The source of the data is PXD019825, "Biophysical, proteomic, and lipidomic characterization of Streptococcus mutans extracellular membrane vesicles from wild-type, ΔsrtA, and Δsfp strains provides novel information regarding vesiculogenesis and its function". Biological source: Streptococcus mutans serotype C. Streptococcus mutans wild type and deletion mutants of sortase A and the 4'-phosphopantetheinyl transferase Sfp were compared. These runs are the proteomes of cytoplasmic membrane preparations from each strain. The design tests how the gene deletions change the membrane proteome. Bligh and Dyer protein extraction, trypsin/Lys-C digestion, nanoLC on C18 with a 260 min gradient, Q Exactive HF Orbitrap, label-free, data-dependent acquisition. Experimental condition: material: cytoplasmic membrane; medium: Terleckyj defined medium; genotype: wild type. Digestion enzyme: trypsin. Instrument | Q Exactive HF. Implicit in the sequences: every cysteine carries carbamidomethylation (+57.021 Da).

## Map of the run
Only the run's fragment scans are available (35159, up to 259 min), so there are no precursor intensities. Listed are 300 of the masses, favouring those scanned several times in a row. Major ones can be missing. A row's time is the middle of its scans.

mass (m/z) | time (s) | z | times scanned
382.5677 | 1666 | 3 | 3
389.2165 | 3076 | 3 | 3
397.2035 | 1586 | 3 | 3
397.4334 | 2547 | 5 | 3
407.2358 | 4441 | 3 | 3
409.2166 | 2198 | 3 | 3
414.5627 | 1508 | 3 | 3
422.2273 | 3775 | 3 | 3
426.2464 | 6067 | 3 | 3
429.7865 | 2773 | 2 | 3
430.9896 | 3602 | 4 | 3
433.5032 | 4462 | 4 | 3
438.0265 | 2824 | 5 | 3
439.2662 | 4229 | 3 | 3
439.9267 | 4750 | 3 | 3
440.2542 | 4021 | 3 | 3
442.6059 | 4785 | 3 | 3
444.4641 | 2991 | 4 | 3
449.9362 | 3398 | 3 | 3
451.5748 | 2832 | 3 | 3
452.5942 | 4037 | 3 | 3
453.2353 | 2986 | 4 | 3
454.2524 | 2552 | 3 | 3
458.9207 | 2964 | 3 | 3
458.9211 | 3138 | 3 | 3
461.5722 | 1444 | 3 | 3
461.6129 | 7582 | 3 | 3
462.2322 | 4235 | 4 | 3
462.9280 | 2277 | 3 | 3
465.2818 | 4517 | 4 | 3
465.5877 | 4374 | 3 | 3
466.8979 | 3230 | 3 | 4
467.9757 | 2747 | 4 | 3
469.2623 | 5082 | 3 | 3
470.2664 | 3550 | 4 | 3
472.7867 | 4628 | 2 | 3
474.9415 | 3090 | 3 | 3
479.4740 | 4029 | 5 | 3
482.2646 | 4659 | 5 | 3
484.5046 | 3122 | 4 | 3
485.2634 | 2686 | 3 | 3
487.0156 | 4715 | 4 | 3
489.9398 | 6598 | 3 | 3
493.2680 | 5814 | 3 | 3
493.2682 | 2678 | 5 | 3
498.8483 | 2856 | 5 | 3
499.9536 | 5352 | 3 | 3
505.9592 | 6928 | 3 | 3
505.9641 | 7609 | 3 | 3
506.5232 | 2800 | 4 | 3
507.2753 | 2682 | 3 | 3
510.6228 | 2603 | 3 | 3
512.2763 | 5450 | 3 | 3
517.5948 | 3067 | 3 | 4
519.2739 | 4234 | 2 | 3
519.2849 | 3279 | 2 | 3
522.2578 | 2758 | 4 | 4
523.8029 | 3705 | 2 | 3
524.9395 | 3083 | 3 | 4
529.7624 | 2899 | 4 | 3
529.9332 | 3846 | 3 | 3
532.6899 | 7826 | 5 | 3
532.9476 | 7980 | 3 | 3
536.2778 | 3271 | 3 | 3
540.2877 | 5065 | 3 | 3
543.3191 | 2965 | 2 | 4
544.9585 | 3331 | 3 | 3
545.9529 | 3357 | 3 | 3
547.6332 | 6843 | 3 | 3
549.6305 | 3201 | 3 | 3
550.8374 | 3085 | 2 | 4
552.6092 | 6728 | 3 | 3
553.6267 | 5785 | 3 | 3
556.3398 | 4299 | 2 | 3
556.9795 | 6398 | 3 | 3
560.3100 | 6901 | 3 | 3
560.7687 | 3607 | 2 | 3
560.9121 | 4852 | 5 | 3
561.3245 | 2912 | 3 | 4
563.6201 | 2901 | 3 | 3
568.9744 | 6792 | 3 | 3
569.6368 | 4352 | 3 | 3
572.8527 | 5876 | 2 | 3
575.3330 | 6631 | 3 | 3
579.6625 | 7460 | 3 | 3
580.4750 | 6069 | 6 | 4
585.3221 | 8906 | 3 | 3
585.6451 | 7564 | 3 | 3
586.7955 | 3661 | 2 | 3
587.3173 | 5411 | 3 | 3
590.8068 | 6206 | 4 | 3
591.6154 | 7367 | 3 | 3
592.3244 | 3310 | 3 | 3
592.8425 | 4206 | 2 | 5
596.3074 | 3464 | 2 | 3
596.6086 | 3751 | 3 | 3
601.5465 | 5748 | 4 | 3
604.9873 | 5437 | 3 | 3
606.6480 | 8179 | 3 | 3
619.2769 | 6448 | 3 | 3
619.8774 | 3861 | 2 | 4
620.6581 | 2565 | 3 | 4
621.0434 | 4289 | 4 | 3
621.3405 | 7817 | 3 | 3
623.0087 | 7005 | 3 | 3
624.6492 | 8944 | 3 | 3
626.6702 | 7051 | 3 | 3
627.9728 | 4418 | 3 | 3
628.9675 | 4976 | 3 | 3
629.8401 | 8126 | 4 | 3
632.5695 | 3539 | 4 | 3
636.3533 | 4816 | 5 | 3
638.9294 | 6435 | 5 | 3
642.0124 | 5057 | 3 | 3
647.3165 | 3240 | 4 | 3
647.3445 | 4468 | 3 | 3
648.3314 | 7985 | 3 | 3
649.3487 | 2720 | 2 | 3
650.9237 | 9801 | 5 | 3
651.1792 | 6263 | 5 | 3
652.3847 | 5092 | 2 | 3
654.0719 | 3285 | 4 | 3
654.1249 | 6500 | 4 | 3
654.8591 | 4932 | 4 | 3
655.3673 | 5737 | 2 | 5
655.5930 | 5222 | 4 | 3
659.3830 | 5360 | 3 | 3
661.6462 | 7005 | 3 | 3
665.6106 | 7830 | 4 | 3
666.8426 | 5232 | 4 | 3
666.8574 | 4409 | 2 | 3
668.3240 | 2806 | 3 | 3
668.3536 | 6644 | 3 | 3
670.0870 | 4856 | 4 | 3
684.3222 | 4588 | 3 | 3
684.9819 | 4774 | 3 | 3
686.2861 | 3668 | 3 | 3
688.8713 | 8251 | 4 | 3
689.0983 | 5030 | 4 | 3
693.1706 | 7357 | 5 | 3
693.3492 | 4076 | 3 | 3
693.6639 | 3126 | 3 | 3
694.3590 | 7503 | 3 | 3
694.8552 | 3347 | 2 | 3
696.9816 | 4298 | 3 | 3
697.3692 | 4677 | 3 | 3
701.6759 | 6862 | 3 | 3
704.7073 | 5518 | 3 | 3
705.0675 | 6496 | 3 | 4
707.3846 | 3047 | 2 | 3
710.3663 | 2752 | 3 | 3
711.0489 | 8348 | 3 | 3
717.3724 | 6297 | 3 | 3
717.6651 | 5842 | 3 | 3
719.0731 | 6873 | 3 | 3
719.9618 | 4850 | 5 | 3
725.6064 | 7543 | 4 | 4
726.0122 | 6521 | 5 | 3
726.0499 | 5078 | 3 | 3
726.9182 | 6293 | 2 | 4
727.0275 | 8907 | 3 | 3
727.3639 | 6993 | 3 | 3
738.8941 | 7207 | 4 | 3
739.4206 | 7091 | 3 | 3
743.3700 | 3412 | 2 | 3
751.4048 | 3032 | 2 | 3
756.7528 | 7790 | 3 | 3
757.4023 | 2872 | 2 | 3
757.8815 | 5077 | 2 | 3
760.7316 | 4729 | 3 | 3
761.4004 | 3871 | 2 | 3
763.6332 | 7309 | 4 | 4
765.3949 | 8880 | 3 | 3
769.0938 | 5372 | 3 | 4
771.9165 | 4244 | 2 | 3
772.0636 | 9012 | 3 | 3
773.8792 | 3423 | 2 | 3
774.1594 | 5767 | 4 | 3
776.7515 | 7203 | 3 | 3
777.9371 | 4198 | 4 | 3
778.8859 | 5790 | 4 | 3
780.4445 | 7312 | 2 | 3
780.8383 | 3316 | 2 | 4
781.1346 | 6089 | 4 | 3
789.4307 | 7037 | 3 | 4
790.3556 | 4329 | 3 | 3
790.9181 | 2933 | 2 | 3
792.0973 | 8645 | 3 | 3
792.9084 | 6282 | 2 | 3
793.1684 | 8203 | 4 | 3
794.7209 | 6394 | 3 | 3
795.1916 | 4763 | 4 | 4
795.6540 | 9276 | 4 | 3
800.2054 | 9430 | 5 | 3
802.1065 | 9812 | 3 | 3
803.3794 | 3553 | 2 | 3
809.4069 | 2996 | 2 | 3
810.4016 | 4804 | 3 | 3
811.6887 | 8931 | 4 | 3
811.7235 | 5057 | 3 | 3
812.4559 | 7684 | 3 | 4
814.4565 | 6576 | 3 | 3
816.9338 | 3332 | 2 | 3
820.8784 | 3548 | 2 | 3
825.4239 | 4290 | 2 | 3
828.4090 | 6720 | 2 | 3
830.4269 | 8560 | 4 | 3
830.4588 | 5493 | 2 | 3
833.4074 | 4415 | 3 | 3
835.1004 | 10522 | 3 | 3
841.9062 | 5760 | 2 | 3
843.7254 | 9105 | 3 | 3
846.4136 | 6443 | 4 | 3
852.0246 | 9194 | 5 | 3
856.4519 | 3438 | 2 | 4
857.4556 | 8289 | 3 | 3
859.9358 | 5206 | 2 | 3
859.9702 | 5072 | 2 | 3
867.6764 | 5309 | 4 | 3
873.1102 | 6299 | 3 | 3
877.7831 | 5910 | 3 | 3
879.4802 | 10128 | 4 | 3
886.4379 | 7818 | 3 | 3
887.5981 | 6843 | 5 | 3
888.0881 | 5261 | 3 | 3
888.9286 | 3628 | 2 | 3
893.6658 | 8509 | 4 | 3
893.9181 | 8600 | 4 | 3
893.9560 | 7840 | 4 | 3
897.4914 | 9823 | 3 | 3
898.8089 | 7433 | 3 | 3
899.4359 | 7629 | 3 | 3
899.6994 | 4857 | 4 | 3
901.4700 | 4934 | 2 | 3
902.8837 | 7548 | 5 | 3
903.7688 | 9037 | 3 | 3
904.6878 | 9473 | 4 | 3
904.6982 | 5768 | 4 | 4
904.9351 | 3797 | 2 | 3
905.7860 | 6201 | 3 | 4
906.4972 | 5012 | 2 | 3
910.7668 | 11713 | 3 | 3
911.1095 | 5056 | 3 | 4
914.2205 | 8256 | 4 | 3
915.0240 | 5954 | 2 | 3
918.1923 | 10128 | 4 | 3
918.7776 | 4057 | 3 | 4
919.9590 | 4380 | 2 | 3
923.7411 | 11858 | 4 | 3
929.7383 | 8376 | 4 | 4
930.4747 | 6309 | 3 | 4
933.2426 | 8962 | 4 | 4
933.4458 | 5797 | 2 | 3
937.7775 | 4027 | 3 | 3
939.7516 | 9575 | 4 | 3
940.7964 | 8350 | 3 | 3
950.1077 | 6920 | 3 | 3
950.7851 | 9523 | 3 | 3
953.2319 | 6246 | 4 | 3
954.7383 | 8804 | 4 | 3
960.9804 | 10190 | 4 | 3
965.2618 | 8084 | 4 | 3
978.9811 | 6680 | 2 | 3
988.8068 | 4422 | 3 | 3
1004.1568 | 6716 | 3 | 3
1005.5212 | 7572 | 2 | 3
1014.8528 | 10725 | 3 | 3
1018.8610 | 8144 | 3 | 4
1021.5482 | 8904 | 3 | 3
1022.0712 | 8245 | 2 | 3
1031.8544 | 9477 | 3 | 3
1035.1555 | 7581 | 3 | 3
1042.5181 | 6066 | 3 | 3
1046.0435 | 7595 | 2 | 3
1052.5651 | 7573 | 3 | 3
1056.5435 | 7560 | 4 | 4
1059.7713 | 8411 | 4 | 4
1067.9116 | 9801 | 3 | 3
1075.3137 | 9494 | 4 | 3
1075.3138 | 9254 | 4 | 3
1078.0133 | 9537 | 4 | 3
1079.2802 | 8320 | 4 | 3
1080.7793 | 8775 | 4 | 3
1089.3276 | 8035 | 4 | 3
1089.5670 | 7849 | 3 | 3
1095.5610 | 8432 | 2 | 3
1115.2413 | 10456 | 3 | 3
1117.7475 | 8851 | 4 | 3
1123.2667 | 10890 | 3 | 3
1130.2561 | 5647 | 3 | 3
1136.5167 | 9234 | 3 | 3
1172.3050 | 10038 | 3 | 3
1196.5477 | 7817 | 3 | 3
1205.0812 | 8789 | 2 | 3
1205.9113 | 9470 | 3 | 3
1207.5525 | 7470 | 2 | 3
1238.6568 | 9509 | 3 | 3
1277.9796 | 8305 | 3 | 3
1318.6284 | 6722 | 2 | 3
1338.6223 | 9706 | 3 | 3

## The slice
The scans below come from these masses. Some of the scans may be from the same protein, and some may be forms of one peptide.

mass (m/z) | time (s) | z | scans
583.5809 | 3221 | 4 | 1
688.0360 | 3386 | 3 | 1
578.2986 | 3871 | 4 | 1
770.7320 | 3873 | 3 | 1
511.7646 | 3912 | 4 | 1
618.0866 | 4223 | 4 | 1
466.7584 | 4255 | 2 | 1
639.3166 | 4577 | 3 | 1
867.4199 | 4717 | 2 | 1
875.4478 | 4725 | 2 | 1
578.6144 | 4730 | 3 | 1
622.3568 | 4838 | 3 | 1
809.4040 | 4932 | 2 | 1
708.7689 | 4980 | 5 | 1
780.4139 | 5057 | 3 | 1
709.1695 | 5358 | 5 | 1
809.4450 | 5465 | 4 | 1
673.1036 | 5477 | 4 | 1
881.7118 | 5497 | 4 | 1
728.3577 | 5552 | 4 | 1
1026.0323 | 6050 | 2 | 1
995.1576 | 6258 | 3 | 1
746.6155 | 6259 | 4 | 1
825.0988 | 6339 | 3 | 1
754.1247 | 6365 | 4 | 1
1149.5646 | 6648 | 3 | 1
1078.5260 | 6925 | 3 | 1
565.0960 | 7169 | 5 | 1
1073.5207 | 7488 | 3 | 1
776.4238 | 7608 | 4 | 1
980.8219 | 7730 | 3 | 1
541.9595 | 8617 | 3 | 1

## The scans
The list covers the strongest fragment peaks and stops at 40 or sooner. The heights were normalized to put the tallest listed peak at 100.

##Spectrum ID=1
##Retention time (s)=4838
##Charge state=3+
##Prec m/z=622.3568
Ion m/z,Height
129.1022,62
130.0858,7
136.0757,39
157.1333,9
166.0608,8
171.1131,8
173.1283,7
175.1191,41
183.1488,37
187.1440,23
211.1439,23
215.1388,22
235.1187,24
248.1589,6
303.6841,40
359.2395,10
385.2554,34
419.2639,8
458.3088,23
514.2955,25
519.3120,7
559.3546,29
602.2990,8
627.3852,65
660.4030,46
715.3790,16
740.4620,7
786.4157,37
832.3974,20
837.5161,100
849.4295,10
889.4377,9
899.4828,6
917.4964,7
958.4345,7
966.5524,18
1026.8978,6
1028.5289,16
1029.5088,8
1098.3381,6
Assignments: [(837.5161, "y(7)"), (627.3852, "y(5)"), (175.1191, "y(1)"), (786.4157, "b(7)"), (385.2554, "y(3)"), (514.2955, "y(4)"), (211.1439, "b(2)-NH3"), (966.5524, "y(8)"), (1028.5289, "b(9)"), (715.3790, "b(6)"), (419.2639, "y(7)++"), (602.2990, "b(5)"), (740.4620, "y(6)")]
Proposed sequence: KVMENLAIEPIIEPIR
Confidence: very high
Protein: Peptidase T (pepT, Q8CWX9)
Further peaks fit a co-eluting peptide: SKPHVNIGTIGHVDHGKTTLTAAITTVLAR (5+, m/z 622.55): y(3) 359.2395, y(4) 458.3088, y(5) 559.3546, y(6) 660.4030

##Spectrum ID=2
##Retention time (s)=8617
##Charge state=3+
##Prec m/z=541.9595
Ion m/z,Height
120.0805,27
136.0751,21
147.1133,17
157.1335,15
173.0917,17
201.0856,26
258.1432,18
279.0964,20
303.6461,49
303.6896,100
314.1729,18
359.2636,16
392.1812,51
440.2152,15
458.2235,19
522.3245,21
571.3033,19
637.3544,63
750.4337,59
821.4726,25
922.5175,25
Assignments: [(637.3544, "y(5)"), (750.4337, "y(6)"), (392.1812, "internal-IDY"), (201.0856, "internal-AE"), (922.5175, "y(8)"), (821.4726, "y(7)"), (522.3245, "y(4)"), (136.0751, "immonium Y"), (279.0964, "internal-DY"), (458.2235, "b(5)"), (571.3033, "b(6)"), (258.1432, "b(3)"), (147.1133, "y(1)"), (173.0917, "internal-TA"), (359.2636, "y(3)"), (440.2152, "b(5)-H2O")]
Proposed sequence: SGIAEIMTAIDYLVK
Confidence: very high
Protein: Peptidase T (pepT, Q8CWX9)

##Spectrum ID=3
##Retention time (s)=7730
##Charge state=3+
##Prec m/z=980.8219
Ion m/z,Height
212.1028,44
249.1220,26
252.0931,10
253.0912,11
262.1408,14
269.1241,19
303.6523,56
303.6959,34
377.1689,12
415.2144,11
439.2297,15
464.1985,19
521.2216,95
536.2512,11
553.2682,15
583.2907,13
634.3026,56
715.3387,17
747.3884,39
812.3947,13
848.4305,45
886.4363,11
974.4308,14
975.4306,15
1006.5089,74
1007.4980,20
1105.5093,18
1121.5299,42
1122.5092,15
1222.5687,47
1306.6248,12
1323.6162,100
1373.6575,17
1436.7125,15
Assignments: [(1323.6162, "y(13)"), (521.2216, "y(5)"), (1006.5089, "y(10)"), (634.3026, "y(6)"), (1222.5687, "y(12)"), (848.4305, "y(8)"), (212.1028, "internal-PN"), (1121.5299, "y(11)"), (747.3884, "y(7)"), (249.1220, "a(2)"), (464.1985, "y(4)"), (1105.5093, "b(9)"), (715.3387, "b(6)"), (1373.6575, "b(12)-H2O"), (975.4306, "b(8)-NH3"), (439.2297, "internal-PNLN"), (553.2682, "internal-PNLNN"), (1436.7125, "y(14)"), (974.4308, "b(8)-H2O"), (262.1408, "y(2)"), (583.2907, "b(5)-H2O"), (377.1689, "y(3)"), (1306.6248, "y(13)-NH3")]
Proposed sequence: EFPNLNNYLGQTLITTDGTTLLGSDDK
Confidence: very high
Protein: Peptidase T (pepT, Q8CWX9)

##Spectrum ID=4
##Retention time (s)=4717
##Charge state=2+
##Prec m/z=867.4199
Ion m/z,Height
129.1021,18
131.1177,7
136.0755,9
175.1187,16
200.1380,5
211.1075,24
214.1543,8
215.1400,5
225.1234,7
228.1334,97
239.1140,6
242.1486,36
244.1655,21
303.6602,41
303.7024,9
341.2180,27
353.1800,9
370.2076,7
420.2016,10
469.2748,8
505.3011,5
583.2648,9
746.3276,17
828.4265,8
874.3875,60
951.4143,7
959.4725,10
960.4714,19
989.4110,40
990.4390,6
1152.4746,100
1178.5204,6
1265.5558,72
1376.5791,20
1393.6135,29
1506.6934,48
Assignments: [(1152.4746, "y(8)"), (228.1334, "b(2)"), (1265.5558, "y(9)"), (874.3875, "y(6)"), (1506.6934, "y(11)"), (989.4110, "y(7)"), (242.1486, "internal-QL"), (1393.6135, "y(10)"), (341.2180, "b(3)"), (211.1075, "b(2)-NH3"), (1376.5791, "y(10)-NH3"), (746.3276, "y(5)"), (175.1187, "y(1)"), (420.2016, "y(3)"), (136.0755, "immonium Y"), (583.2648, "y(4)"), (469.2748, "b(4)"), (214.1543, "internal-QL-CO"), (370.2076, "internal-QLQ"), (200.1380, "a(2)")]
Proposed sequence: VQLQIYDQYYNMR
Confidence: very high
Protein: Peptidase T (pepT, Q8CWX9)

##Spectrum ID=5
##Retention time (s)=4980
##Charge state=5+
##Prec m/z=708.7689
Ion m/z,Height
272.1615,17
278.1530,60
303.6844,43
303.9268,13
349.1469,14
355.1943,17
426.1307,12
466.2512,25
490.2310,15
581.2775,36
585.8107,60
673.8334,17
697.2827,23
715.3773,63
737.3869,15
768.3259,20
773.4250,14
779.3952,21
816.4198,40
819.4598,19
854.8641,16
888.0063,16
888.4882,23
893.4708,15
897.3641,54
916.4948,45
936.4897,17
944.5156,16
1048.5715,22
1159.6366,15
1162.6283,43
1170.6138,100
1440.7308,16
Assignments: [(1170.6138, "y(10)"), (715.3773, "y(6)"), (278.1530, "y(2)"), (585.8107, "y(10)++"), (897.3641, "b(8)"), (816.4198, "y(7)"), (697.2827, "b(6)"), (768.3259, "b(7)"), (819.4598, "y(15)++"), (272.1615, "b(3)"), (355.1943, "internal-PEK"), (944.5156, "y(8)"), (888.0063, "y(16)++"), (490.2310, "y(4)"), (426.1307, "internal-YDM[Oxidation]")]
Proposed sequence: TAVYDM[Oxidation]AEVNLSEVNIHVVGIVPEKTPKPDMK
Confidence: high
Protein: Asp23/Gls24 family envelope stress response protein (IGS65_009225, A0AAX1K5B7)

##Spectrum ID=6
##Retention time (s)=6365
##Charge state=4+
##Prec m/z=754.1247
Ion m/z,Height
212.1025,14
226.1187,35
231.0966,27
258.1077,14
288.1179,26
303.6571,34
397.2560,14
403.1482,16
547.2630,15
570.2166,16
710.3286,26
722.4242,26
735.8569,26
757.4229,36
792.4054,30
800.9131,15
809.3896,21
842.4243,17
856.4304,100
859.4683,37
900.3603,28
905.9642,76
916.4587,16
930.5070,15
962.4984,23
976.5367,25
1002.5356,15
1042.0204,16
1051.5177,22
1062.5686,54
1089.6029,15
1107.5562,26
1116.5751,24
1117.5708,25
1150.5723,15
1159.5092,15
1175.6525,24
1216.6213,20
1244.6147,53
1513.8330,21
Assignments: [(859.4683, "y(7)"), (231.0966, "b(2)"), (288.1179, "b(3)"), (722.4242, "y(6)"), (1117.5708, "y(10) M+1"), (1116.5751, "y(10)"), (930.5070, "y(8)")]
Proposed sequence: TEGYQGFYHLLSLEGTVDAAHASYIIR picked at isotope +2
Confidence: very low
Other possibilities: TEGYQ[Deamidated]GFYHLLSLEGTVDAAHASYIIR picked at isotope +1 (very low)
The extra dalton could be deamidation or an isotope peak.
Protein: Peptidase T (pepT, Q8CWX9), if the peptide is right

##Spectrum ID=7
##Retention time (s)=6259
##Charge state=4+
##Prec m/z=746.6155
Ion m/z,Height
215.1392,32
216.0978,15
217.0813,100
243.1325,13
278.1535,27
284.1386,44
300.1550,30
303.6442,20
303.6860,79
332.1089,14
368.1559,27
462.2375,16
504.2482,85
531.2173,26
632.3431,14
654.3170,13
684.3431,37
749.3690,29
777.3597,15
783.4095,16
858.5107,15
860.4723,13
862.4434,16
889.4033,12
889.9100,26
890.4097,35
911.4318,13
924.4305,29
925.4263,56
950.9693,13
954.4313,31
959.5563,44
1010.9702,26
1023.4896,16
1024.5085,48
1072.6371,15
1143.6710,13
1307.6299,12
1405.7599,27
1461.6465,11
Assignments: [(504.2482, "y(4)"), (959.5563, "y(8)"), (300.1550, "internal-TTP"), (1405.7599, "y(12)"), (278.1535, "y(2)"), (858.5107, "y(7)"), (1072.6371, "y(9)"), (632.3431, "y(5)"), (332.1089, "b(3)"), (860.4723, "y(15)++"), (1143.6710, "y(10)")]
Proposed sequence: SDESSETTPTTQSQVDFALTILKPEMK
Confidence: high
Protein: Peptidase T (pepT, Q8CWX9)

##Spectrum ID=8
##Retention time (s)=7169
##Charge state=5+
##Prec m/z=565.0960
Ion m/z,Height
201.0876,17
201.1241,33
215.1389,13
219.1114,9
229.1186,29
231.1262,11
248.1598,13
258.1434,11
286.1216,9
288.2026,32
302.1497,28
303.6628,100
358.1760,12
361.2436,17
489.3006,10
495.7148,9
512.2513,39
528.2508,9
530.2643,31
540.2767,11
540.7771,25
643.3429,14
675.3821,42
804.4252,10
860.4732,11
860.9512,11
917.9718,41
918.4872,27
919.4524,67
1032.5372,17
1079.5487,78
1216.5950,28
Assignments: [(1079.5487, "y(9)"), (917.9718, "y(15)++"), (288.2026, "y(2)"), (1216.5950, "y(10)"), (1032.5372, "b(19)-H2O++"), (258.1434, "b(3)"), (860.4732, "y(14)++"), (540.2767, "y(9)++")]
Proposed sequence: SGIAEIMTAIDYLVKHPEIEHGEIR
Confidence: high
Protein: Peptidase T (pepT, Q8CWX9)
Further peaks fit a co-eluting peptide: EVFATILDEWQLTK (3+, m/z 564.97): b(2) 229.1186, y(2) 248.1598, y(3) 361.2436, y(4) 489.3006, y(5) 675.3821, y(6) 804.4252, y(7) 919.4524

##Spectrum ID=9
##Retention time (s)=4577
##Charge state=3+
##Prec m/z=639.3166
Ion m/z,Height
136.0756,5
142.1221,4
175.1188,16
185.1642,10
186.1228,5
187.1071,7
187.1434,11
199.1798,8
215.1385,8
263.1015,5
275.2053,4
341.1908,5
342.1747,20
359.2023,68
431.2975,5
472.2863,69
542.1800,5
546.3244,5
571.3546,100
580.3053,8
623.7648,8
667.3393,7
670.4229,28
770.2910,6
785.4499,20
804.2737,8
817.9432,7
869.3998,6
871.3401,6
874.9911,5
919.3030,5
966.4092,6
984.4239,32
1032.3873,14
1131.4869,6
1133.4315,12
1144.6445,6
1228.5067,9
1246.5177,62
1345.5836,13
Assignments: [(571.3546, "y(5)"), (472.2863, "y(4)"), (359.2023, "y(3)"), (1246.5177, "b(11)"), (984.4239, "b(9)"), (670.4229, "y(6)"), (785.4499, "y(7)"), (342.1747, "y(3)-NH3"), (175.1188, "y(1)"), (1345.5836, "b(12)"), (187.1434, "a(2)"), (1228.5067, "b(11)-H2O"), (215.1385, "b(2)"), (623.7648, "b(11)++"), (580.3053, "b(5)"), (667.3393, "b(6)"), (869.3998, "b(8)"), (966.4092, "b(9)-H2O"), (1131.4869, "b(10)"), (263.1015, "internal-DF"), (341.1908, "y(3)-H2O")]
Proposed sequence: LTLDHSSDDFDVVIPSR
Confidence: very high
Protein: Beta sliding clamp (dnaN, A0AAX1K1D9)

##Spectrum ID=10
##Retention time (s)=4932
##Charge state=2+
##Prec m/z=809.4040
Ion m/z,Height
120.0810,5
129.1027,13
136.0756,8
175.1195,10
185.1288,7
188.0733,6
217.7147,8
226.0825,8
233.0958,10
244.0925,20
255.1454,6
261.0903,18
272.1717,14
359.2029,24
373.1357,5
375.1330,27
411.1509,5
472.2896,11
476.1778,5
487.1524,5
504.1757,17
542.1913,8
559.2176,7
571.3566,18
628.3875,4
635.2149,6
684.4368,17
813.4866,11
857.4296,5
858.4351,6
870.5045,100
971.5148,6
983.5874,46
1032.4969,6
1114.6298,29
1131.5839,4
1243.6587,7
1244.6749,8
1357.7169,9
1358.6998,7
Assignments: [(870.5045, "y(8)"), (983.5874, "y(9)"), (1114.6298, "y(10)"), (375.1330, "b(3)"), (359.2029, "y(3)"), (244.0925, "internal-EN"), (261.0903, "b(2)"), (571.3566, "y(5)"), (504.1757, "b(4)"), (684.4368, "y(6)"), (272.1717, "y(2)"), (472.2896, "y(4)"), (813.4866, "y(7)"), (233.0958, "a(2)"), (175.1195, "y(1)"), (1357.7169, "y(12)"), (226.0825, "internal-EN-H2O"), (1243.6587, "y(11)"), (255.1454, "y(2)-NH3"), (635.2149, "b(5)"), (487.1524, "b(4)-NH3"), (373.1357, "internal-ENE"), (476.1778, "a(4)")]
Proposed sequence: MENEMIGEIVISPR
Confidence: very high
Protein: Asp23/Gls24 family envelope stress response protein (IGS65_009225, A0AAX1K5B7)

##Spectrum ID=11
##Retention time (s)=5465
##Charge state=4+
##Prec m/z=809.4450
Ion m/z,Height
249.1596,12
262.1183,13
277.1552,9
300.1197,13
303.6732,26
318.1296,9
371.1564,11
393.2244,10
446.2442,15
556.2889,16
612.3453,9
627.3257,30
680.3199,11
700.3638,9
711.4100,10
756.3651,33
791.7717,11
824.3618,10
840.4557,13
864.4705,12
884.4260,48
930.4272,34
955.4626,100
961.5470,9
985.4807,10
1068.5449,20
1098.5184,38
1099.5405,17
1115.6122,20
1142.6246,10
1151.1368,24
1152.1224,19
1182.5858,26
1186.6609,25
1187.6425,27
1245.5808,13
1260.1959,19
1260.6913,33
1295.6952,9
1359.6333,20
Assignments: [(1260.6913, "y(23)++ M+1"), (627.3257, "b(6)-H2O"), (1186.6609, "y(22)++"), (1151.1368, "y(21)++"), (1115.6122, "y(20)++"), (1260.1959, "y(23)++"), (300.1197, "internal-SET-H2O"), (840.4557, "y(23)+++"), (711.4100, "y(6)"), (1142.6246, "y(21)-NH3++"), (1295.6952, "y(24)++"), (612.3453, "y(5)"), (318.1296, "internal-SET"), (961.5470, "y(8)")]
Proposed sequence: TIISETAFAASTQESRPILTGVHLVLTNHK
Confidence: high
Protein: Beta sliding clamp (dnaN, A0AAX1K1D9)
Further peaks fit a co-eluting peptide: YIISHSNDPAFNIAQEAYAFR (3+, m/z 809.73): b(2) 277.1552, y(3) 393.2244, y(6) 756.3651, y(7) 884.4260, b(8) 930.4272, y(8) 955.4626, y(9) 1068.5449, b(10) 1098.5184, y(10) 1182.5858, b(11) 1245.5808, b(12) 1359.6333

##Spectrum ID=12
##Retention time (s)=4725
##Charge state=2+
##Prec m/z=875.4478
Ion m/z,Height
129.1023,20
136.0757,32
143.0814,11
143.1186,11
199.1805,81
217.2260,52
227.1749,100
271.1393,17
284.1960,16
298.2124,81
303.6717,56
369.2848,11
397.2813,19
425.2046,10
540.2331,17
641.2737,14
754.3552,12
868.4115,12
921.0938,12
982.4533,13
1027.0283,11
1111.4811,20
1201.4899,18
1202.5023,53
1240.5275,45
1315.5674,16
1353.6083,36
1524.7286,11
Assignments: [(227.1749, "b(2)"), (298.2124, "b(3)"), (199.1805, "a(2)"), (1240.5275, "y(10)"), (1353.6083, "y(11)"), (136.0757, "immonium Y"), (129.1023, "y(1)-H2O"), (1111.4811, "y(9)"), (397.2813, "b(4)"), (540.2331, "y(4)"), (284.1960, "internal-IAV"), (641.2737, "y(5)"), (982.4533, "y(8)"), (754.3552, "y(6)"), (868.4115, "y(7)"), (369.2848, "a(4)"), (425.2046, "y(3)")]
Proposed sequence: LIAVIEENNLTDYDK
Confidence: very high
Protein: Glucosaminidase domain-containing protein (IGS65_008020, A0AAX1K1P3)

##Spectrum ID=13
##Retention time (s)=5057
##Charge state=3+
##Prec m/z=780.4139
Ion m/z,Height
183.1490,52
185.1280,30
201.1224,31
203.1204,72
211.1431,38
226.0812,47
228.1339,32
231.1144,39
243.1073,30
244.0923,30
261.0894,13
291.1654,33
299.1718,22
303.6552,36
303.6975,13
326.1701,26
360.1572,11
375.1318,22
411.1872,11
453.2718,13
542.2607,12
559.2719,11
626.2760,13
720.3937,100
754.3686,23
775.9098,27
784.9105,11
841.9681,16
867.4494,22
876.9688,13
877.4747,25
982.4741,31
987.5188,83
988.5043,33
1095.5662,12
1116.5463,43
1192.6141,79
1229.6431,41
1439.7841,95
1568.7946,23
Assignments: [(720.3937, "y(14)++"), (1439.7841, "y(14)"), (987.5188, "y(10)"), (203.1204, "a(2)"), (183.1490, "internal-PI-CO"), (226.0812, "internal-EN-H2O"), (1116.5463, "y(11)"), (1229.6431, "y(12)"), (231.1144, "b(2)"), (211.1431, "internal-PI"), (291.1654, "y(3)"), (228.1339, "internal-NL"), (244.0923, "internal-EN"), (185.1280, "internal-LA"), (775.9098, "y(15)-H2O++"), (877.4747, "y(17)++ M+1"), (754.3686, "b(7)-NH3"), (299.1718, "internal-NLA"), (375.1318, "internal-MEN"), (261.0894, "internal-ME"), (453.2718, "internal-IEPI"), (876.9688, "y(17)++"), (360.1572, "b(3)"), (784.9105, "y(15)++")]
Proposed sequence: VMENLAIEPIIEPIRGGTDGSK
Confidence: high
Protein: Peptidase T (pepT, Q8CWX9)

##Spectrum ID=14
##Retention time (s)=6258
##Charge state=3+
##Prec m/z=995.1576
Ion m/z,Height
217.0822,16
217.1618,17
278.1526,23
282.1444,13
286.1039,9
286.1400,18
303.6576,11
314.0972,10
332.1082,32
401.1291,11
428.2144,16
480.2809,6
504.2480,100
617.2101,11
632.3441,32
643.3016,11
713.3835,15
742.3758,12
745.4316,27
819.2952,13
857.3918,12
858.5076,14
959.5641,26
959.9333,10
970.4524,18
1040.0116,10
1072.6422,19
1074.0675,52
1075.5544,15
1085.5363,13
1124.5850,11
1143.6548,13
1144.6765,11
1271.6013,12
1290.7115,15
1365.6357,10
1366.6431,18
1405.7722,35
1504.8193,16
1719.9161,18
Same neutral mass as scan 7, at another charge and at about the same time. The peaks in common include scan 7's b(3), y(2), y(4), y(5), y(7), y(8), y(9) and y(12).
Assignments: [(504.2480, "y(4)"), (1074.0675, "y(19)++"), (1405.7722, "y(12)"), (632.3441, "y(5)"), (332.1082, "b(3)"), (745.4316, "y(6)"), (959.5641, "y(8)"), (278.1526, "y(2)"), (1072.6422, "y(9)"), (1719.9161, "y(15)"), (217.0822, "internal-ES"), (1504.8193, "y(13)"), (428.2144, "internal-PTTQ"), (858.5076, "y(7)"), (819.2952, "b(8)-H2O"), (643.3016, "internal-PTTQSQ"), (617.2101, "b(6)-H2O"), (1124.5850, "y(20)++"), (401.1291, "b(4)-H2O"), (314.0972, "b(3)-H2O"), (480.2809, "y(8)++")]
Proposed sequence: SDESSETTPTTQSQVDFALTILKPEMK
Confidence: very high
Protein: Peptidase T (pepT, Q8CWX9)

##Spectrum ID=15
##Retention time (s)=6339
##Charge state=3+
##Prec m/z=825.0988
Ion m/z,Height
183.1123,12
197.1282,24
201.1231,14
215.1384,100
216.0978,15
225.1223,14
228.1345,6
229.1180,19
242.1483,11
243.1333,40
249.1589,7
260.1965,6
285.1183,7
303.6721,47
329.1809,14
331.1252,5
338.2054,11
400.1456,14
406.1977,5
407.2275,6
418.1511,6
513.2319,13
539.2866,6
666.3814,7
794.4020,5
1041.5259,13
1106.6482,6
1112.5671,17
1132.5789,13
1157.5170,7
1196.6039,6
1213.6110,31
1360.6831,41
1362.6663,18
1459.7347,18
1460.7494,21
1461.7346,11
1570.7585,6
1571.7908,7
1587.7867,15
Assignments: [(215.1384, "a(2)"), (1360.6831, "y(11)"), (243.1333, "b(2)"), (1213.6110, "y(10)"), (1460.7494, "y(12) M+1"), (229.1180, "internal-LD"), (1459.7347, "y(12)"), (1112.5671, "y(9)"), (1587.7867, "y(13)"), (216.0978, "internal-SQ"), (225.1223, "b(2)-H2O"), (329.1809, "internal-QSI"), (201.1231, "internal-SI"), (1041.5259, "y(8)"), (183.1123, "internal-SI-H2O"), (242.1483, "internal-IQ"), (338.2054, "b(3)-H2O"), (666.3814, "y(5)"), (1570.7585, "y(13)-NH3"), (260.1965, "y(2)"), (407.2275, "y(6)++"), (418.1511, "internal-DSQS"), (1196.6039, "y(10)-NH3"), (228.1345, "internal-QV"), (331.1252, "internal-DSQ"), (794.4020, "y(13)++")]
Proposed sequence: ELLDSQSIQVFTANNFKDYIK
Confidence: high
Protein: ABC transporter permease (IGS65_008980, A0AAX1K216)

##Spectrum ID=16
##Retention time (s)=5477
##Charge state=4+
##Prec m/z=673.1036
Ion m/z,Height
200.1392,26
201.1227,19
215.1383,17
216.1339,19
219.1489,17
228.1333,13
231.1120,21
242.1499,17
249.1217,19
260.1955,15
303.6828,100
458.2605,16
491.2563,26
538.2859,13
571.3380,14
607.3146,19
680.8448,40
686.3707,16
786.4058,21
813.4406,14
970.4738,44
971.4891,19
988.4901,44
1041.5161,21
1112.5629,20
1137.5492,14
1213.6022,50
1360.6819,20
Assignments: [(1213.6022, "y(10)"), (988.4901, "b(9)"), (970.4738, "b(9)-H2O"), (680.8448, "y(11)++"), (200.1392, "internal-QV-CO"), (1041.5161, "y(8)"), (231.1120, "internal-FT-H2O"), (1360.6819, "y(11)"), (1112.5629, "y(9)"), (607.3146, "y(10)++"), (249.1217, "internal-FT"), (201.1227, "internal-SI"), (216.1339, "b(2)"), (242.1499, "internal-IQ"), (458.2605, "b(4)"), (686.3707, "b(6)"), (260.1955, "y(2)"), (571.3380, "b(5)"), (813.4406, "y(6)"), (228.1333, "internal-QV"), (538.2859, "y(4)")]
Proposed sequence: SKELLDSQSIQVFTANNFKDYIK picked at isotope +1
Confidence: very high
Protein: ABC transporter permease (IGS65_008980, A0AAX1K216)

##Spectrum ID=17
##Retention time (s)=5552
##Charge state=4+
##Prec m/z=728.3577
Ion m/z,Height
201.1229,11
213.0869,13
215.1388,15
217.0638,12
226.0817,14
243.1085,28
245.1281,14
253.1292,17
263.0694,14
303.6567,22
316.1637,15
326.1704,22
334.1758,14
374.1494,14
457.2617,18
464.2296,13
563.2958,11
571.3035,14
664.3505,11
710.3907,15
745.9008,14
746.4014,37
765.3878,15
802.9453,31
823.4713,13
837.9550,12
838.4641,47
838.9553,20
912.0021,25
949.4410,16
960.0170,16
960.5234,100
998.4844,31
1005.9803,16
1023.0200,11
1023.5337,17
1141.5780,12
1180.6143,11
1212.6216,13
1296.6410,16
Assignments: [(998.4844, "y(8)"), (243.1085, "b(2)"), (1005.9803, "y(17)++"), (1296.6410, "y(11)"), (949.4410, "y(16)++"), (226.0817, "b(2)-NH3"), (374.1494, "b(3)")]
Proposed sequence: NQMVNALQLAMDFHGQLPQEDRPEK picked at isotope +1
Confidence: high
Protein: Peptidase T (pepT, Q8CWX9)

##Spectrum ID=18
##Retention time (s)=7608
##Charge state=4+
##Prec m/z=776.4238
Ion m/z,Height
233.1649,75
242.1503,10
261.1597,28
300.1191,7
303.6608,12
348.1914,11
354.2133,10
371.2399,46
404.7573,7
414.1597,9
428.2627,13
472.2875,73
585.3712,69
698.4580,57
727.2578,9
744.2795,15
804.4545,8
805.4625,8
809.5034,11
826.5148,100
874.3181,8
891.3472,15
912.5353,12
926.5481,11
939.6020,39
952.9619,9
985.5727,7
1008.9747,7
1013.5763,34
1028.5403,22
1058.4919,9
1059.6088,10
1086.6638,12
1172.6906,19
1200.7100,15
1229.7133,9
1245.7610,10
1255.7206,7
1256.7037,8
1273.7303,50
Assignments: [(826.5148, "y(7)"), (233.1649, "a(2)"), (472.2875, "y(4)"), (585.3712, "y(5)"), (698.4580, "y(6)"), (1273.7303, "b(11)"), (371.2399, "y(3)"), (939.6020, "y(8)"), (261.1597, "b(2)"), (1172.6906, "b(10)"), (1200.7100, "y(10)"), (1086.6638, "y(9)"), (348.1914, "b(3)"), (242.1503, "internal-IQ"), (354.2133, "y(3)-NH3"), (414.1597, "internal-PSDN"), (1256.7037, "b(11)-NH3"), (300.1191, "internal-PSD"), (404.7573, "y(7)-H2O++"), (1255.7206, "b(11)-H2O")]
Proposed sequence: FISPIRPFTLTPSDNSENFIQLITPVR
Confidence: very high
Protein: Beta sliding clamp (dnaN, A0AAX1K1D9)

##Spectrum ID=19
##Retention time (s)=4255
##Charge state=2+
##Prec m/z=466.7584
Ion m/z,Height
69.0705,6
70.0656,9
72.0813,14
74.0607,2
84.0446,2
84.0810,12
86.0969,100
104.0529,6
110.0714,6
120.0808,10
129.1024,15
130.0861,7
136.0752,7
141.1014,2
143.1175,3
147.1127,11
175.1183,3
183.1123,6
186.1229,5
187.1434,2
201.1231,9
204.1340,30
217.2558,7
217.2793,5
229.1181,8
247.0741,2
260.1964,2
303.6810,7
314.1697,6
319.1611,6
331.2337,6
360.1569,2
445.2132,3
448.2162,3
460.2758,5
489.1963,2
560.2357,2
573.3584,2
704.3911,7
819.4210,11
Assignments: [(86.0969, "immonium L/I"), (129.1024, "y(1)-H2O"), (84.0810, "immonium K-NH3"), (147.1127, "y(1)"), (819.4210, "y(7)"), (201.1231, "a(2)"), (229.1181, "b(2)"), (130.0861, "y(1)-NH3"), (314.1697, "internal-LEA"), (331.2337, "y(3)"), (104.0529, "immonium M"), (460.2758, "y(4)"), (445.2132, "internal-MLEA"), (573.3584, "y(5)"), (247.0741, "internal-DM"), (84.0446, "immonium E-H2O"), (360.1569, "b(3)"), (260.1964, "y(2)")]
Proposed sequence: IDMLEALK
Confidence: high
Protein: ABC transporter permease (IGS65_008980, A0AAX1K216)

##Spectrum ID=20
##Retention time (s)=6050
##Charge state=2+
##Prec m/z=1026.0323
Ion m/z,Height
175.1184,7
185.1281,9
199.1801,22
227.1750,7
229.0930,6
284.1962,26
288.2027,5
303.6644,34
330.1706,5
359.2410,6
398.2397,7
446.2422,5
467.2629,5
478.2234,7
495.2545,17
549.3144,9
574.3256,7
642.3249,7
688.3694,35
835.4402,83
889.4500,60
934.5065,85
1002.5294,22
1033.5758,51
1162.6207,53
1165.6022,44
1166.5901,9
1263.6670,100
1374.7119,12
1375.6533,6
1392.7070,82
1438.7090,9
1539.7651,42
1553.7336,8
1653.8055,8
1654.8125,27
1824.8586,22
Assignments: [(1263.6670, "y(11)"), (934.5065, "y(8)"), (835.4402, "y(7)"), (1392.7070, "y(12)"), (889.4500, "b(8)"), (1162.6207, "y(10)"), (1033.5758, "y(9)"), (1539.7651, "y(13)"), (688.3694, "y(6)"), (284.1962, "b(3)"), (199.1801, "a(2)"), (495.2545, "b(5)-NH3"), (1374.7119, "y(12)-H2O"), (185.1281, "internal-AL"), (1653.8055, "y(14)"), (398.2397, "b(4)"), (574.3256, "y(5)"), (642.3249, "b(6)-NH3"), (175.1184, "y(1)"), (227.1750, "b(2)"), (229.0930, "internal-NN"), (359.2410, "y(3)"), (288.2027, "y(2)")]
Proposed sequence: LLGNNFETEVVFNTNALR
Confidence: very high
Protein: Beta sliding clamp (dnaN, A0AAX1K1D9)

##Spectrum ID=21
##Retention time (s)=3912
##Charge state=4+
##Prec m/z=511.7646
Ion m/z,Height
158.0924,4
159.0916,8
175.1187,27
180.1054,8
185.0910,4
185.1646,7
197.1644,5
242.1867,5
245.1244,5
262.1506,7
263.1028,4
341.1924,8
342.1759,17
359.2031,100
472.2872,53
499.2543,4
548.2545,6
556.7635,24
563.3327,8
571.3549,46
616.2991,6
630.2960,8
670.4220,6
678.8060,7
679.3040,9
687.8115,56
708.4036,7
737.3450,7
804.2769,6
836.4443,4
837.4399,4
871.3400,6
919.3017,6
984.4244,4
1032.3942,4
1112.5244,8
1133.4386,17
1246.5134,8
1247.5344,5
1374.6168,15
Compared with scan 9, this peptide measures about 128.10 Da heavier. Recurring here: that scan's y(1), y(3), y(4) and y(6). Shifted by that mass, divided by the ion's charge: that scan's b(5) to 708.4036 (b(6) here), b(9) to 1112.5244 (b(10) here), b(11) to 1374.6168 (b(12) here), b(11)++ to 687.8115 (b(12)++ here).
Assignments: [(359.2031, "y(3)"), (687.8115, "b(12)++"), (472.2872, "y(4)"), (175.1187, "y(1)"), (556.7635, "b(10)++"), (342.1759, "y(3)-NH3"), (1374.6168, "b(12)"), (679.3040, "b(12)-NH3++"), (1112.5244, "b(10)"), (630.2960, "b(11)++"), (180.1054, "y(3)++"), (341.1924, "y(3)-H2O"), (737.3450, "b(13)++"), (262.1506, "y(2)"), (678.8060, "b(12)-H2O++"), (708.4036, "b(6)"), (616.2991, "y(11)-H2O++"), (670.4220, "y(6)"), (548.2545, "b(10)-NH3++"), (245.1244, "y(2)-NH3"), (242.1867, "b(2)"), (499.2543, "b(9)++"), (185.0910, "internal-PS"), (263.1028, "internal-DF"), (158.0924, "y(1)-NH3")]
Proposed sequence: KLTLDHSSDDFDVVIPSR
Confidence: very high
Protein: Beta sliding clamp (dnaN, A0AAX1K1D9)

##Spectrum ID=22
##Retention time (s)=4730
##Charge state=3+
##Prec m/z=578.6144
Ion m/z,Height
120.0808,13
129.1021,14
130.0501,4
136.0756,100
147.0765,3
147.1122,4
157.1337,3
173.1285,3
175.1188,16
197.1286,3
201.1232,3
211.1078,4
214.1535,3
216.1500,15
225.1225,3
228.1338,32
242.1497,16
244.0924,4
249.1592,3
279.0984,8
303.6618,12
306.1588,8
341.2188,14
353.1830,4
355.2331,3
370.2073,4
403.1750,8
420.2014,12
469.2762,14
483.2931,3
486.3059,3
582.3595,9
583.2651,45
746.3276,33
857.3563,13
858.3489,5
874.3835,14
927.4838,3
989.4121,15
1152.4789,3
The same neutral mass as scan 4, in a different charge state and at about the same time. Recurring here: that scan's b(4), y(1), y(3), y(4), y(5), y(6), y(7) and y(8).
Assignments: [(136.0756, "immonium Y"), (583.2651, "y(4)"), (746.3276, "y(5)"), (228.1338, "b(2)"), (242.1497, "internal-QL"), (175.1188, "y(1)"), (989.4121, "y(7)"), (341.2188, "b(3)"), (874.3835, "y(6)"), (469.2762, "b(4)"), (857.3563, "y(6)-NH3"), (420.2014, "y(3)"), (582.3595, "b(5)"), (279.0984, "internal-YD"), (306.1588, "y(2)"), (403.1750, "y(3)-NH3"), (370.2073, "internal-QLQ"), (211.1078, "b(2)-NH3"), (244.0924, "internal-DQ"), (214.1535, "internal-QL-CO"), (483.2931, "internal-QLQI"), (1152.4789, "y(8)"), (355.2331, "internal-LQI")]
Proposed sequence: VQLQIYDQYYNMR
Confidence: very high
Protein: Peptidase T (pepT, Q8CWX9)

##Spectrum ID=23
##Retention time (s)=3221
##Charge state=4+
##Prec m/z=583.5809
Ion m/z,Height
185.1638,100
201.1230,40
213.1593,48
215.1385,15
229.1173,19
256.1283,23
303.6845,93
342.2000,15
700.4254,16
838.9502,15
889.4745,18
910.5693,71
Assignments: [(185.1638, "a(2)"), (213.1593, "b(2)"), (201.1230, "internal-SL"), (229.1173, "internal-EV"), (889.4745, "y(17)++"), (342.2000, "b(3)"), (838.9502, "y(16)++"), (215.1385, "internal-IT")]
Proposed sequence: VLEVITGVATTKVEGVHSLHNK
Confidence: low
Protein: Asp23/Gls24 family envelope stress response protein (IGS65_009225, A0AAX1K5B7), if the peptide is right

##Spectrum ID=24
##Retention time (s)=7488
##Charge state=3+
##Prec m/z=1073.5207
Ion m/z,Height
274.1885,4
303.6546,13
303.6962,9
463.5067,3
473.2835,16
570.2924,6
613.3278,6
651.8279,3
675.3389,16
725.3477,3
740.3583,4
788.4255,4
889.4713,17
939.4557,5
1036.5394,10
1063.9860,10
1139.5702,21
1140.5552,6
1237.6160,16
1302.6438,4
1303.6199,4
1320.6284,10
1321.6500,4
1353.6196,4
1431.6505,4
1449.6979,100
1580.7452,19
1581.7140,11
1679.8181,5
Assignments: [(1449.6979, "y(13)"), (1139.5702, "b(12)-H2O"), (1580.7452, "y(14)"), (889.4713, "y(8)"), (473.2835, "y(4)"), (1237.6160, "y(11)"), (675.3389, "y(6)"), (1320.6284, "b(13)"), (1036.5394, "y(9)"), (570.2924, "y(5)-H2O"), (1140.5552, "b(12)-NH3"), (613.3278, "b(6)"), (1679.8181, "y(15)"), (939.4557, "b(10)-H2O"), (1303.6199, "b(13)-NH3"), (788.4255, "y(7)"), (1302.6438, "b(13)-H2O"), (725.3477, "y(13)++")]
Proposed sequence: LGQTNVADGTLSYFAVMPDSNFTISDNLAR picked at isotope +1
Confidence: high
Protein: ABC transporter permease (IGS65_008980, A0AAX1K216)

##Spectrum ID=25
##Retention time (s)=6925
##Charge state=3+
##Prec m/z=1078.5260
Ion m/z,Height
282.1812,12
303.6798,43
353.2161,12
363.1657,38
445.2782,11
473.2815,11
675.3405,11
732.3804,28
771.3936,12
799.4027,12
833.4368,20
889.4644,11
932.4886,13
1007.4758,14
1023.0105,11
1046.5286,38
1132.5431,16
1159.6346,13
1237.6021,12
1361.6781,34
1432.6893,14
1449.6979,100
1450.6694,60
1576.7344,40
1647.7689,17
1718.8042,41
Assignments: [(1449.6979, "y(13)"), (1450.6694, "b(14)-NH3"), (363.1657, "internal-NFT"), (1432.6893, "y(13)-NH3"), (1237.6021, "y(11)"), (771.3936, "y(7)-NH3"), (799.4027, "b(8)"), (889.4644, "y(8)"), (675.3405, "y(6)"), (473.2815, "y(4)")]
Proposed sequence: LGQTNVADGTLSYFAVM[Oxidation]PDSNFTISDNLAR
Confidence: low
Protein: ABC transporter permease (IGS65_008980, A0AAX1K216), if the peptide is right

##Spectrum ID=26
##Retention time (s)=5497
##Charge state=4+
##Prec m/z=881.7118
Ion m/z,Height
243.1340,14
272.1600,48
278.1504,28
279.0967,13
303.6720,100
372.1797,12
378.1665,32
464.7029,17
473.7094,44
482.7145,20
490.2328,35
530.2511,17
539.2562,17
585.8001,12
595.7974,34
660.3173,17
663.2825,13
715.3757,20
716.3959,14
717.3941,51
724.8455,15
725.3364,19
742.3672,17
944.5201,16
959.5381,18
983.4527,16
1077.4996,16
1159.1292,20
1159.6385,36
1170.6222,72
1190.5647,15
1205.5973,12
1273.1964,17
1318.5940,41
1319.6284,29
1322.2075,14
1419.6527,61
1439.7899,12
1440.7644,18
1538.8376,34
Relative to scan 5, this peptide measures about 15.99 Da lighter. Shared peaks include scan 5's b(3), y(2), y(4), y(6), y(8) and y(10).
Assignments: [(1170.6222, "y(10)"), (272.1600, "b(3)"), (1159.6385, "y(21)++ M+1"), (490.2328, "y(4)"), (1538.8376, "y(14)"), (378.1665, "internal-VYD"), (278.1504, "y(2)"), (1159.1292, "y(21)++"), (715.3757, "y(6)"), (944.5201, "y(8)"), (1322.2075, "y(24)++"), (663.2825, "b(6)-H2O"), (1439.7899, "y(13)")]
Proposed sequence: TAVYDMAEVNLSEVNIHVVGIVPEKTPKPDMK
Confidence: high
Protein: Asp23/Gls24 family envelope stress response protein (IGS65_009225, A0AAX1K5B7)

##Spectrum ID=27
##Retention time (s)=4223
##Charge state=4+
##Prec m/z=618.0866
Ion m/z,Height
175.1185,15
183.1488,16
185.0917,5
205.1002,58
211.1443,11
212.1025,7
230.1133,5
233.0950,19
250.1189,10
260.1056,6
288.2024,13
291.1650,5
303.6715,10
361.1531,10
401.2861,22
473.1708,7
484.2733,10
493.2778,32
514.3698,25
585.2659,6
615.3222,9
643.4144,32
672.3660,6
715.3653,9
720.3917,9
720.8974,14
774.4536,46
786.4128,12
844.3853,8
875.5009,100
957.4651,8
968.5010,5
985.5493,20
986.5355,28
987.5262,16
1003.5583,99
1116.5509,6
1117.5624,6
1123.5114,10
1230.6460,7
Assignments: [(987.5262, "y(10)"), (720.8974, "y(14)++ M+1"), (786.4128, "b(7)"), (211.1443, "b(2)-NH3"), (720.3917, "y(14)++"), (615.3222, "y(12)++"), (715.3653, "b(6)"), (1117.5624, "y(11) M+1"), (1116.5509, "y(11)"), (585.2659, "b(5)-NH3"), (291.1650, "y(3)")]
Proposed sequence: KVMENLAIEPIIEPIRGGTDGSK picked at isotope +2
Confidence: high
Protein: Peptidase T (pepT, Q8CWX9)

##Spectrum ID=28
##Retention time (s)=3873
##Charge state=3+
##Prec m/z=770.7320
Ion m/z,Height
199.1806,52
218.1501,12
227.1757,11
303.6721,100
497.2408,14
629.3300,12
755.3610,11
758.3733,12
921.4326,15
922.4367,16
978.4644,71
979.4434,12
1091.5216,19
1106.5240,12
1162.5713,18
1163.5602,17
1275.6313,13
Assignments: [(978.4644, "y(8)"), (199.1806, "a(2)"), (1162.5713, "y(10)"), (922.4367, "y(7) M+1"), (921.4326, "y(7)"), (629.3300, "y(5)"), (758.3733, "y(6)"), (218.1501, "y(2)"), (227.1757, "b(2)")]
Proposed sequence: IIKNDANHELAIGYETFYAK
Confidence: high
Protein: ABC transporter permease (IGS65_008980, A0AAX1K216)

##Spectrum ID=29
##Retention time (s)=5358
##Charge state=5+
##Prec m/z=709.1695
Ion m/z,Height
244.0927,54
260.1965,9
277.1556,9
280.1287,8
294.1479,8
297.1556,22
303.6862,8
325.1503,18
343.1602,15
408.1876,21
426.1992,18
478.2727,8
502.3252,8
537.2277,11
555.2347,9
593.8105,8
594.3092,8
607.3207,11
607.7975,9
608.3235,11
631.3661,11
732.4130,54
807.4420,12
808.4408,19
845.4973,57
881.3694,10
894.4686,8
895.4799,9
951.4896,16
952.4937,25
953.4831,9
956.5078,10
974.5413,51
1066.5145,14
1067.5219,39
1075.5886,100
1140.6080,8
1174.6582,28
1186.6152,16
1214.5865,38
Assignments: [(1186.6152, "y(10)"), (881.3694, "b(8)"), (594.3092, "y(10)++ M+1"), (294.1479, "y(2)"), (593.8105, "y(10)++")]
Proposed sequence: TAVYDMAEVNLSEVNIHVVGIVPEKTPKPDM[Oxidation]K picked at isotope +2
Confidence: low
Protein: Asp23/Gls24 family envelope stress response protein (IGS65_009225, A0AAX1K5B7), if the peptide is right

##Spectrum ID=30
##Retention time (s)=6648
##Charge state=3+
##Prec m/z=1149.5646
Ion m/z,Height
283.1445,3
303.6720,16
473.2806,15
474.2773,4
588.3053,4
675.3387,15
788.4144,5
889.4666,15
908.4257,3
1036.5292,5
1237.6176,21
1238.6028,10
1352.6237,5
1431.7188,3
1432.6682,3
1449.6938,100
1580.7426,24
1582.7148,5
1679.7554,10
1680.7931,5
Assignments: [(1449.6938, "y(13)"), (1580.7426, "y(14)"), (1237.6176, "y(11)"), (675.3387, "y(6)"), (889.4666, "y(8)"), (473.2806, "y(4)"), (1352.6237, "y(12)"), (1036.5292, "y(9)"), (788.4144, "y(7)"), (588.3053, "y(5)"), (1432.6682, "y(13)-NH3")]
Proposed sequence: TKLGQTNVADGTLSYFAVMPDSNFTISDNLAR
Confidence: high
Protein: ABC transporter permease (IGS65_008980, A0AAX1K216)

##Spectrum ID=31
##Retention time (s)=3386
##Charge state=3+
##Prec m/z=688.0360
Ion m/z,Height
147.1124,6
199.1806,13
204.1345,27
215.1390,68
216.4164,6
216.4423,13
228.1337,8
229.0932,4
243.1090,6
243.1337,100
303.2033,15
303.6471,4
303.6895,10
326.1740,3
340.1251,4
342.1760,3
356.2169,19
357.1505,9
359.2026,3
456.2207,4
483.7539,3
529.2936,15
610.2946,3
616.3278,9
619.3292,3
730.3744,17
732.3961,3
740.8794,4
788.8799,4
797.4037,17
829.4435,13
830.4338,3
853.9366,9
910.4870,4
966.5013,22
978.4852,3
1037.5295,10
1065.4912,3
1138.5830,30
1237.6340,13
Assignments: [(243.1337, "b(2)"), (215.1390, "a(2)"), (1138.5830, "y(11)"), (204.1345, "y(2)"), (966.5013, "y(9)"), (356.2169, "b(3)"), (797.4037, "y(15)++"), (730.3744, "y(7)"), (529.2936, "y(5)"), (303.2033, "y(3)"), (829.4435, "y(8)"), (1237.6340, "y(12)"), (1037.5295, "y(10)"), (357.1505, "internal-NNQ"), (853.9366, "y(16)++"), (616.3278, "y(6)"), (228.1337, "internal-IN"), (243.1090, "internal-NQ"), (147.1124, "y(1)"), (456.2207, "internal-NNQV"), (788.8799, "y(15)-NH3++"), (910.4870, "y(17)++"), (229.0932, "internal-NN"), (342.1760, "internal-INN"), (483.7539, "y(9)++"), (619.3292, "y(12)++")]
Proposed sequence: LEIINNQVTAHVNSPEVGK
Confidence: very high
Protein: Beta sliding clamp (dnaN, A0AAX1K1D9)

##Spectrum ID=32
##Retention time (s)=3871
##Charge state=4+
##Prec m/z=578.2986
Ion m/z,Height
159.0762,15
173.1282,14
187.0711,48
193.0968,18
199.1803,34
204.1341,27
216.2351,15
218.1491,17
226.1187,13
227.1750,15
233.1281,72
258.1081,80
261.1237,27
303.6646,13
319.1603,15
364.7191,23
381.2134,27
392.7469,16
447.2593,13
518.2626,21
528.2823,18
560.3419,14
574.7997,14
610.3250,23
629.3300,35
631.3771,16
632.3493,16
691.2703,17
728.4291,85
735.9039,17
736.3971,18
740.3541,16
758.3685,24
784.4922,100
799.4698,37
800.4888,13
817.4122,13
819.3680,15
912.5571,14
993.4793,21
The same neutral mass as scan 28, in a different charge state and at about the same time. Shared peaks include that scan's b(2), y(2), y(5) and y(6).
Assignments: [(629.3300, "y(5)"), (199.1803, "a(2)"), (381.2134, "y(3)"), (758.3685, "y(6)"), (610.3250, "b(11)++"), (518.2626, "b(9)++"), (528.2823, "y(4)"), (218.1491, "y(2)"), (740.3541, "y(6)-H2O"), (227.1750, "b(2)"), (574.7997, "b(10)++")]
Proposed sequence: IIKNDANHELAIGYETFYAK
Confidence: high
Protein: ABC transporter permease (IGS65_008980, A0AAX1K216)

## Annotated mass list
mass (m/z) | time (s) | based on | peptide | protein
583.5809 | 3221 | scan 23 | VLEVITGVATTKVEGVHSLHNK (uncertain) | Asp23/Gls24 family envelope stress response protein (A0AAX1K5B7), if the peptide is right
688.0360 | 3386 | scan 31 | LEIINNQVTAHVNSPEVGK | dnaN
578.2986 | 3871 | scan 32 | IIKNDANHELAIGYETFYAK | ABC transporter permease (A0AAX1K216)
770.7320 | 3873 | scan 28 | IIKNDANHELAIGYETFYAK | ABC transporter permease (A0AAX1K216)
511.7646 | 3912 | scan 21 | KLTLDHSSDDFDVVIPSR | dnaN
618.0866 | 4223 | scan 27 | KVMENLAIEPIIEPIRGGTDGSK picked at isotope +2 | pepT
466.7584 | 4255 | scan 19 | IDMLEALK | ABC transporter permease (A0AAX1K216)
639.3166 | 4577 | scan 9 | LTLDHSSDDFDVVIPSR | dnaN
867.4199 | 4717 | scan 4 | VQLQIYDQYYNMR | pepT
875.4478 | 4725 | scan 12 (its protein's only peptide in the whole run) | LIAVIEENNLTDYDK | Glucosaminidase domain-containing protein (A0AAX1K1P3) (rests on one peptide)
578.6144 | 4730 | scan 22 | VQLQIYDQYYNMR | pepT
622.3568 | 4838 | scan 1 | KVMENLAIEPIIEPIR | pepT
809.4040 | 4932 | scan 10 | MENEMIGEIVISPR | Asp23/Gls24 family envelope stress response protein (A0AAX1K5B7)
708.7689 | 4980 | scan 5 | TAVYDM[Oxidation]AEVNLSEVNIHVVGIVPEKTPKPDMK | Asp23/Gls24 family envelope stress response protein (A0AAX1K5B7)
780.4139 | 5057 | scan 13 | VMENLAIEPIIEPIRGGTDGSK | pepT
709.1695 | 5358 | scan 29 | TAVYDMAEVNLSEVNIHVVGIVPEKTPKPDM[Oxidation]K picked at isotope +2 (only a guess) | Asp23/Gls24 family envelope stress response protein (A0AAX1K5B7), if the peptide is right
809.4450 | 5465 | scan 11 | TIISETAFAASTQESRPILTGVHLVLTNHK | dnaN
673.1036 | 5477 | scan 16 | SKELLDSQSIQVFTANNFKDYIK picked at isotope +1 | ABC transporter permease (A0AAX1K216)
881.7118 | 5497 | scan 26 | TAVYDMAEVNLSEVNIHVVGIVPEKTPKPDMK | Asp23/Gls24 family envelope stress response protein (A0AAX1K5B7)
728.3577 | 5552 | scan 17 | NQMVNALQLAMDFHGQLPQEDRPEK picked at isotope +1 | pepT
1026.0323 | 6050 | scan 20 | LLGNNFETEVVFNTNALR | dnaN
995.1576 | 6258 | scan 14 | SDESSETTPTTQSQVDFALTILKPEMK | pepT
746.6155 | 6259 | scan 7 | SDESSETTPTTQSQVDFALTILKPEMK | pepT
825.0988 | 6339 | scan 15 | ELLDSQSIQVFTANNFKDYIK | ABC transporter permease (A0AAX1K216)
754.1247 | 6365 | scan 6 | TEGYQGFYHLLSLEGTVDAAHASYIIR picked at isotope +2 (only a guess) | pepT, if the peptide is right
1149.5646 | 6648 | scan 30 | TKLGQTNVADGTLSYFAVMPDSNFTISDNLAR | ABC transporter permease (A0AAX1K216)
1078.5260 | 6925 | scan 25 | LGQTNVADGTLSYFAVM[Oxidation]PDSNFTISDNLAR (uncertain) | ABC transporter permease (A0AAX1K216), if the peptide is right
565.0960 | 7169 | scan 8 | SGIAEIMTAIDYLVKHPEIEHGEIR | pepT
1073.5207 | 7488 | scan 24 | LGQTNVADGTLSYFAVMPDSNFTISDNLAR picked at isotope +1 | ABC transporter permease (A0AAX1K216)
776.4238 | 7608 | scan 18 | FISPIRPFTLTPSDNSENFIQLITPVR | dnaN
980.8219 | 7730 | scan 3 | EFPNLNNYLGQTLITTDGTTLLGSDDK | pepT
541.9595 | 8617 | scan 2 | SGIAEIMTAIDYLVK | pepT

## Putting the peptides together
- Scans 1, 2, 3, 4, 7, 8, 13, 14, 17, 22 and 27: 9 peptides of Peptidase T (pepT, Q8CWX9). These scans cover residues 20-46, 117-168, 231-255, 312-324 and 339-361 of its 406 residues. Scan 6 may belong here too.
- Scans 5, 10 and 26: 2 peptides of Asp23/Gls24 family envelope stress response protein (IGS65_009225, A0AAX1K5B7). These scans cover residues 1-14 and 88-119 of its 129 residues. Scans 23 and 29 may belong here too.
- Scans 9, 11, 18, 20, 21 and 31: 6 peptides of Beta sliding clamp (dnaN, A0AAX1K1D9). These scans cover residues 144-173, 189-206, 255-272, 292-310 and 350-376 of its 378 residues.
- Scans 15, 16, 19, 24, 28, 30 and 32: 6 peptides of ABC transporter permease (IGS65_008980, A0AAX1K216). These scans cover residues 166-197, 579-621 and 860-867 of its 870 residues. Scan 25 may belong here too.